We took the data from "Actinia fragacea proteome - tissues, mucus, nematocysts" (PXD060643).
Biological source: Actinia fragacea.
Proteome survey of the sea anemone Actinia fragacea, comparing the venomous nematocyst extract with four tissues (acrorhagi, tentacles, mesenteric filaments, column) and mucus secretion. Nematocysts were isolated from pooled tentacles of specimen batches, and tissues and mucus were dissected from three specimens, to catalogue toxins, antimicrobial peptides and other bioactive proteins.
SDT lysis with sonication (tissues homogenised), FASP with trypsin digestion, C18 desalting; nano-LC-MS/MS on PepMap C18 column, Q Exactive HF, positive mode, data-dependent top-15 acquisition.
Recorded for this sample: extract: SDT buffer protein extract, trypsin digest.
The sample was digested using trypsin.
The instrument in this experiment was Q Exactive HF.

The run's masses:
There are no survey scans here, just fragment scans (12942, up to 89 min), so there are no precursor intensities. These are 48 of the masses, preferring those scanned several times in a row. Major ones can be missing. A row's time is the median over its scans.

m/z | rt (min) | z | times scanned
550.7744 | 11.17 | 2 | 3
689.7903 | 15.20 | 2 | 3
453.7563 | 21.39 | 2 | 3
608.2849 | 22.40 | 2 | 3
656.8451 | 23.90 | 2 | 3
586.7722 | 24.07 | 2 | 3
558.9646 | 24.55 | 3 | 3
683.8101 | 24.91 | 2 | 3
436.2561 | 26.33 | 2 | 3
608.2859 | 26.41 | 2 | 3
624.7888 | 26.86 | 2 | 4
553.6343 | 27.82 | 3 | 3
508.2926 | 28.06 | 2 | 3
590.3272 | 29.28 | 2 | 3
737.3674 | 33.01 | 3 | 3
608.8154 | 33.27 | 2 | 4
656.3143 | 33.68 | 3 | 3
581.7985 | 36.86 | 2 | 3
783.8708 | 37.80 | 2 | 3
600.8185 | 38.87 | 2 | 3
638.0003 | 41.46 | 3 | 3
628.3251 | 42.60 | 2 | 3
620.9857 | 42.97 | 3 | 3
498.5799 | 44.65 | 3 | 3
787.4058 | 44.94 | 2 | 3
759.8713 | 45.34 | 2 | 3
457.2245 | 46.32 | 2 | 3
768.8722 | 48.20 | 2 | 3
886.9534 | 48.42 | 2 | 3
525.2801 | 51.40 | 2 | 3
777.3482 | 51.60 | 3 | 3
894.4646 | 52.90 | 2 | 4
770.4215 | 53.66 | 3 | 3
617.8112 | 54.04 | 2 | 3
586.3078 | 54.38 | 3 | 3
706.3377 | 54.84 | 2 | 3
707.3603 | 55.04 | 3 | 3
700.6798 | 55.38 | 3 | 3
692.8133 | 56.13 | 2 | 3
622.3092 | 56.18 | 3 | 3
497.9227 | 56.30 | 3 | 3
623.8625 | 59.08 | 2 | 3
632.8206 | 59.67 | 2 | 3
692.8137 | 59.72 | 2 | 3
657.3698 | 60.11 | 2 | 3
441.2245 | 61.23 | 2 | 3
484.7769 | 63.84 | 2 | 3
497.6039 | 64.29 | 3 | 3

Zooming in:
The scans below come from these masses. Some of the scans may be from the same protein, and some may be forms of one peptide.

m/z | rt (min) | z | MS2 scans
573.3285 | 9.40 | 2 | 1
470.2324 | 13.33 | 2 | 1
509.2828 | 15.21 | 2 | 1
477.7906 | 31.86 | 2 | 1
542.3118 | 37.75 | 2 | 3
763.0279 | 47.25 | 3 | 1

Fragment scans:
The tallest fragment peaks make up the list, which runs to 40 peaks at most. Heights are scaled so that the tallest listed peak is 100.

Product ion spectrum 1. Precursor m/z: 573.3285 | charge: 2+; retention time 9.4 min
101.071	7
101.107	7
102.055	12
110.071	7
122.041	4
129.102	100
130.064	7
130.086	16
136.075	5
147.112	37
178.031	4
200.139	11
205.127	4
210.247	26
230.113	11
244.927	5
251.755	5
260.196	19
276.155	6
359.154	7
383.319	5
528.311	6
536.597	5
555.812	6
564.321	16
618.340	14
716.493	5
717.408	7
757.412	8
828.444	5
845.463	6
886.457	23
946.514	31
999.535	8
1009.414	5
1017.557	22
Ions assigned:
* 101.07 = imm(Q)
* 101.11 = a1
* 102.06 = imm(E)
* 129.10 = y1-H2O
* 130.09 = y1-NH3
* 147.11 = y1
* 200.14 = b2
* 230.11 = internal TQ
* 260.20 = y2
* 359.15 = internal TQE
* 528.31 = b5
* 564.32 = precursor-H2O 2+
* 618.34 = y5
* 717.41 = y6
* 757.41 = b7
* 828.44 = y7-NH3
* 845.46 = y7
* 886.46 = b8
* 946.51 = y8
* 999.54 = b9
* 1017.56 = y9
ID: KATQVTQEIK [0.99]

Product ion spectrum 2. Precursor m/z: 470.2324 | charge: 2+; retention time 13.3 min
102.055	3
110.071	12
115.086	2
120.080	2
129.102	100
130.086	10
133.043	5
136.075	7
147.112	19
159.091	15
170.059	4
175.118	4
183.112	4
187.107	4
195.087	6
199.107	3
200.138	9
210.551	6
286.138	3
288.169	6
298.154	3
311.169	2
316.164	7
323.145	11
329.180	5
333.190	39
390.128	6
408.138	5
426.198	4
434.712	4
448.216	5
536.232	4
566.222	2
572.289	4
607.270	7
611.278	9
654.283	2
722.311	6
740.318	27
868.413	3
Ions assigned:
* 102.06 = imm(E)
* 129.10 = y1-H2O
* 130.09 = y1-NH3
* 136.08 = imm(Y)
* 147.11 = y1
* 159.09 = imm(W)
* 183.11 = b2-NH3
* 200.14 = b2
* 311.17 = b3-H2O
* 316.16 = y2-NH3
* 329.18 = b3
* 333.19 = y2
* 390.13 = internal EYD-H2O
* 408.14 = internal EYD
* 426.20 = y6-NH3 2+
* 434.71 = y6 2+
* 448.22 = y3
* 536.23 = internal KEYD
* 607.27 = b5
* 611.28 = y4
* 722.31 = y5-H2O
* 740.32 = y5
* 868.41 = y6
ID: AKEYDWK [0.99]

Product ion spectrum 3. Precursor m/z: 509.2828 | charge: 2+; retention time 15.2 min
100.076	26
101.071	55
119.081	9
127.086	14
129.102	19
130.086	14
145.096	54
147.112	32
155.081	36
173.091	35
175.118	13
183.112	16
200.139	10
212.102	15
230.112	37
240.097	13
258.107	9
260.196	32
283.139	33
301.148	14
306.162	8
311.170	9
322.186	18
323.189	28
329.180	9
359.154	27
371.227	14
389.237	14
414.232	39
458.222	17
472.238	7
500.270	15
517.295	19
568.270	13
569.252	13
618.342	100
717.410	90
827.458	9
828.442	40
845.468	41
Against scan 1, this peptide measures about 128.09 Da lighter. The peaks in common include scan 1's y1, y2, y5, y6 and y7.
Ions assigned:
* 101.07 = imm(Q)
* 129.10 = y1-H2O
* 130.09 = y1-NH3
* 145.10 = a2
* 147.11 = y1
* 155.08 = b2-H2O
* 173.09 = b2
* 212.10 = internal TQ-H2O
* 230.11 = internal TQ
* 240.10 = internal QE-H2O
* 258.11 = internal QE
* 260.20 = y2
* 283.14 = b3-H2O
* 301.15 = b3
* 311.17 = internal TQV-H2O
* 329.18 = internal TQV
* 359.15 = internal TQE
* 371.23 = y3-H2O
* 389.24 = y3
* 414.23 = y7-H2O 2+
* 458.22 = internal VTQE
* 472.24 = internal TQEI
* 500.27 = precursor-H2O 2+
* 517.30 = y4
* 618.34 = y5
* 717.41 = y6
* 827.46 = y7-H2O
* 828.44 = y7-NH3
* 845.47 = y7
ID: ATQVTQEIK [0.99]

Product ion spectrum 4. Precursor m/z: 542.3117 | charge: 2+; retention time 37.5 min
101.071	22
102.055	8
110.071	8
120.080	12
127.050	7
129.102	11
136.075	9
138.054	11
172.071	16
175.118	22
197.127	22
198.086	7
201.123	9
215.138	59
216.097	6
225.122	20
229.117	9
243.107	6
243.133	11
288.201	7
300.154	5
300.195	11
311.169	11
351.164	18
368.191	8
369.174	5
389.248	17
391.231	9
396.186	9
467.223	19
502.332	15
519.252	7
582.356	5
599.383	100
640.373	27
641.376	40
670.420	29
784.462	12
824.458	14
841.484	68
Ions assigned:
* 102.06 = a1
* 172.07 = internal GN
* 175.12 = y1
* 215.14 = a2
* 225.12 = b2-H2O
* 243.11 = internal GNA
* 243.13 = b2
* 288.20 = y2
* 300.15 = b3
* 300.20 = y5 2+
* 389.25 = y3
* 396.19 = b4-H2O
* 467.22 = b5-H2O
* 502.33 = y4
* 582.36 = y5-NH3
* 599.38 = y5
* 670.42 = y6
* 784.46 = y7
* 824.46 = y8-NH3
* 841.48 = y8
ID: ELGNAPLTIR [0.99]

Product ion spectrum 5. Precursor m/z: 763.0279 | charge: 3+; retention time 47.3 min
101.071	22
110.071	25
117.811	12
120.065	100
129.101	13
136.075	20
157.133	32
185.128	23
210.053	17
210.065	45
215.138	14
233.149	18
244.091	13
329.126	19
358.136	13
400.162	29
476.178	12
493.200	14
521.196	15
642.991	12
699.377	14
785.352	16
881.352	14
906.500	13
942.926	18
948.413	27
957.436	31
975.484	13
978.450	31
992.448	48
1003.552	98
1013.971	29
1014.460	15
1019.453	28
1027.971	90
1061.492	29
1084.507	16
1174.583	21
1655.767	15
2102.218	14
Ions assigned:
* 101.07 = imm(Q)
* 110.07 = imm(H)
* 120.07 = y1
* 136.08 = imm(Y)
* 157.13 = a2
* 185.13 = b2
* 215.14 = y2-H2O
* 233.15 = y2
* 329.13 = internal PC(cam)A
* 400.16 = internal PC(cam)AA
* 785.35 = b7
* 948.41 = b8
* 978.45 = y17-H2O 2+
* 992.45 = b17 2+
* 1019.45 = b18-NH3 2+
* 1027.97 = b18 2+
* 1061.49 = b9
* 1084.51 = b19 2+
* 1174.58 = b10
* 1655.77 = b14
ID: ALEYGHNYLIQTDHPC(cam)AAIT [0.90]

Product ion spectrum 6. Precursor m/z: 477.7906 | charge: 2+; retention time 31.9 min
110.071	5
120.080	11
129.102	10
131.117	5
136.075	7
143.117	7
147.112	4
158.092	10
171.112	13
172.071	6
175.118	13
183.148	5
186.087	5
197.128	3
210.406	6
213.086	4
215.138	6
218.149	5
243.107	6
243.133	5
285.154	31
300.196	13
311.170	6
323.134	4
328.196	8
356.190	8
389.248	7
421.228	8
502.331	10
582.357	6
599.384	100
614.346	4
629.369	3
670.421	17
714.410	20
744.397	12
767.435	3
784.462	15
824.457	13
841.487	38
Against scan 4, this peptide measures about 129.04 Da lighter. The peaks in common include that scan's y1, y3, y4, y5, y5 2+, y6, y7 and y8. Moved by the same mass: that scan's b3 to 171.11 (b2 here).
Ions assigned:
* 143.12 = a2
* 158.09 = y1-NH3
* 171.11 = b2
* 172.07 = internal GN
* 175.12 = y1
* 186.09 = internal NA
* 197.13 = internal LT-H2O
* 215.14 = internal LT
* 243.11 = internal GNA
* 285.15 = b3
* 300.20 = y5 2+
* 328.20 = a4
* 356.19 = b4
* 389.25 = y3
* 502.33 = y4
* 582.36 = y5-NH3
* 599.38 = y5
* 670.42 = y6
* 767.44 = y7-NH3
* 784.46 = y7
* 824.46 = y8-NH3
* 841.49 = y8
ID: LGNAPLTIR [0.99]

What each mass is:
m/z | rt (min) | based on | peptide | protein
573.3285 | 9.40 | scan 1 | KATQVTQEIK | Gelsolin-like protein 1 (A0A6P8IA26)
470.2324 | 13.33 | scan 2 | AKEYDWK | Gelsolin-like protein 1 (A0A6P8IA26)
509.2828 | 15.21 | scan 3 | ATQVTQEIK | Gelsolin-like protein 1 (A0A6P8IA26)
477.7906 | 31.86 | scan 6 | LGNAPLTIR | GPI-anchored protein pfl2 (A0A6P8H562)
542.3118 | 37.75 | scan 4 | ELGNAPLTIR | GPI-anchored protein pfl2 (A0A6P8H562)
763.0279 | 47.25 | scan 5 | ALEYGHNYLIQTDHPC(cam)AAIT | Gelsolin-like protein 1 (A0A6P8IA26)

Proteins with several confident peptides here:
- Scans 1, 2, 3 and 5: 4 peptides of Gelsolin-like protein 1 (LOC116300248, A0A6P8IA26, Actinia tenebrosa). These scans cover residues 8-14, 221-230 and 331-350 of its 366 residues.
- Scans 4 and 6: 2 peptides of GPI-anchored protein pfl2 (LOC116288024, A0A6P8H562, Actinia tenebrosa). These scans cover residues 239-248 of its 349 residues.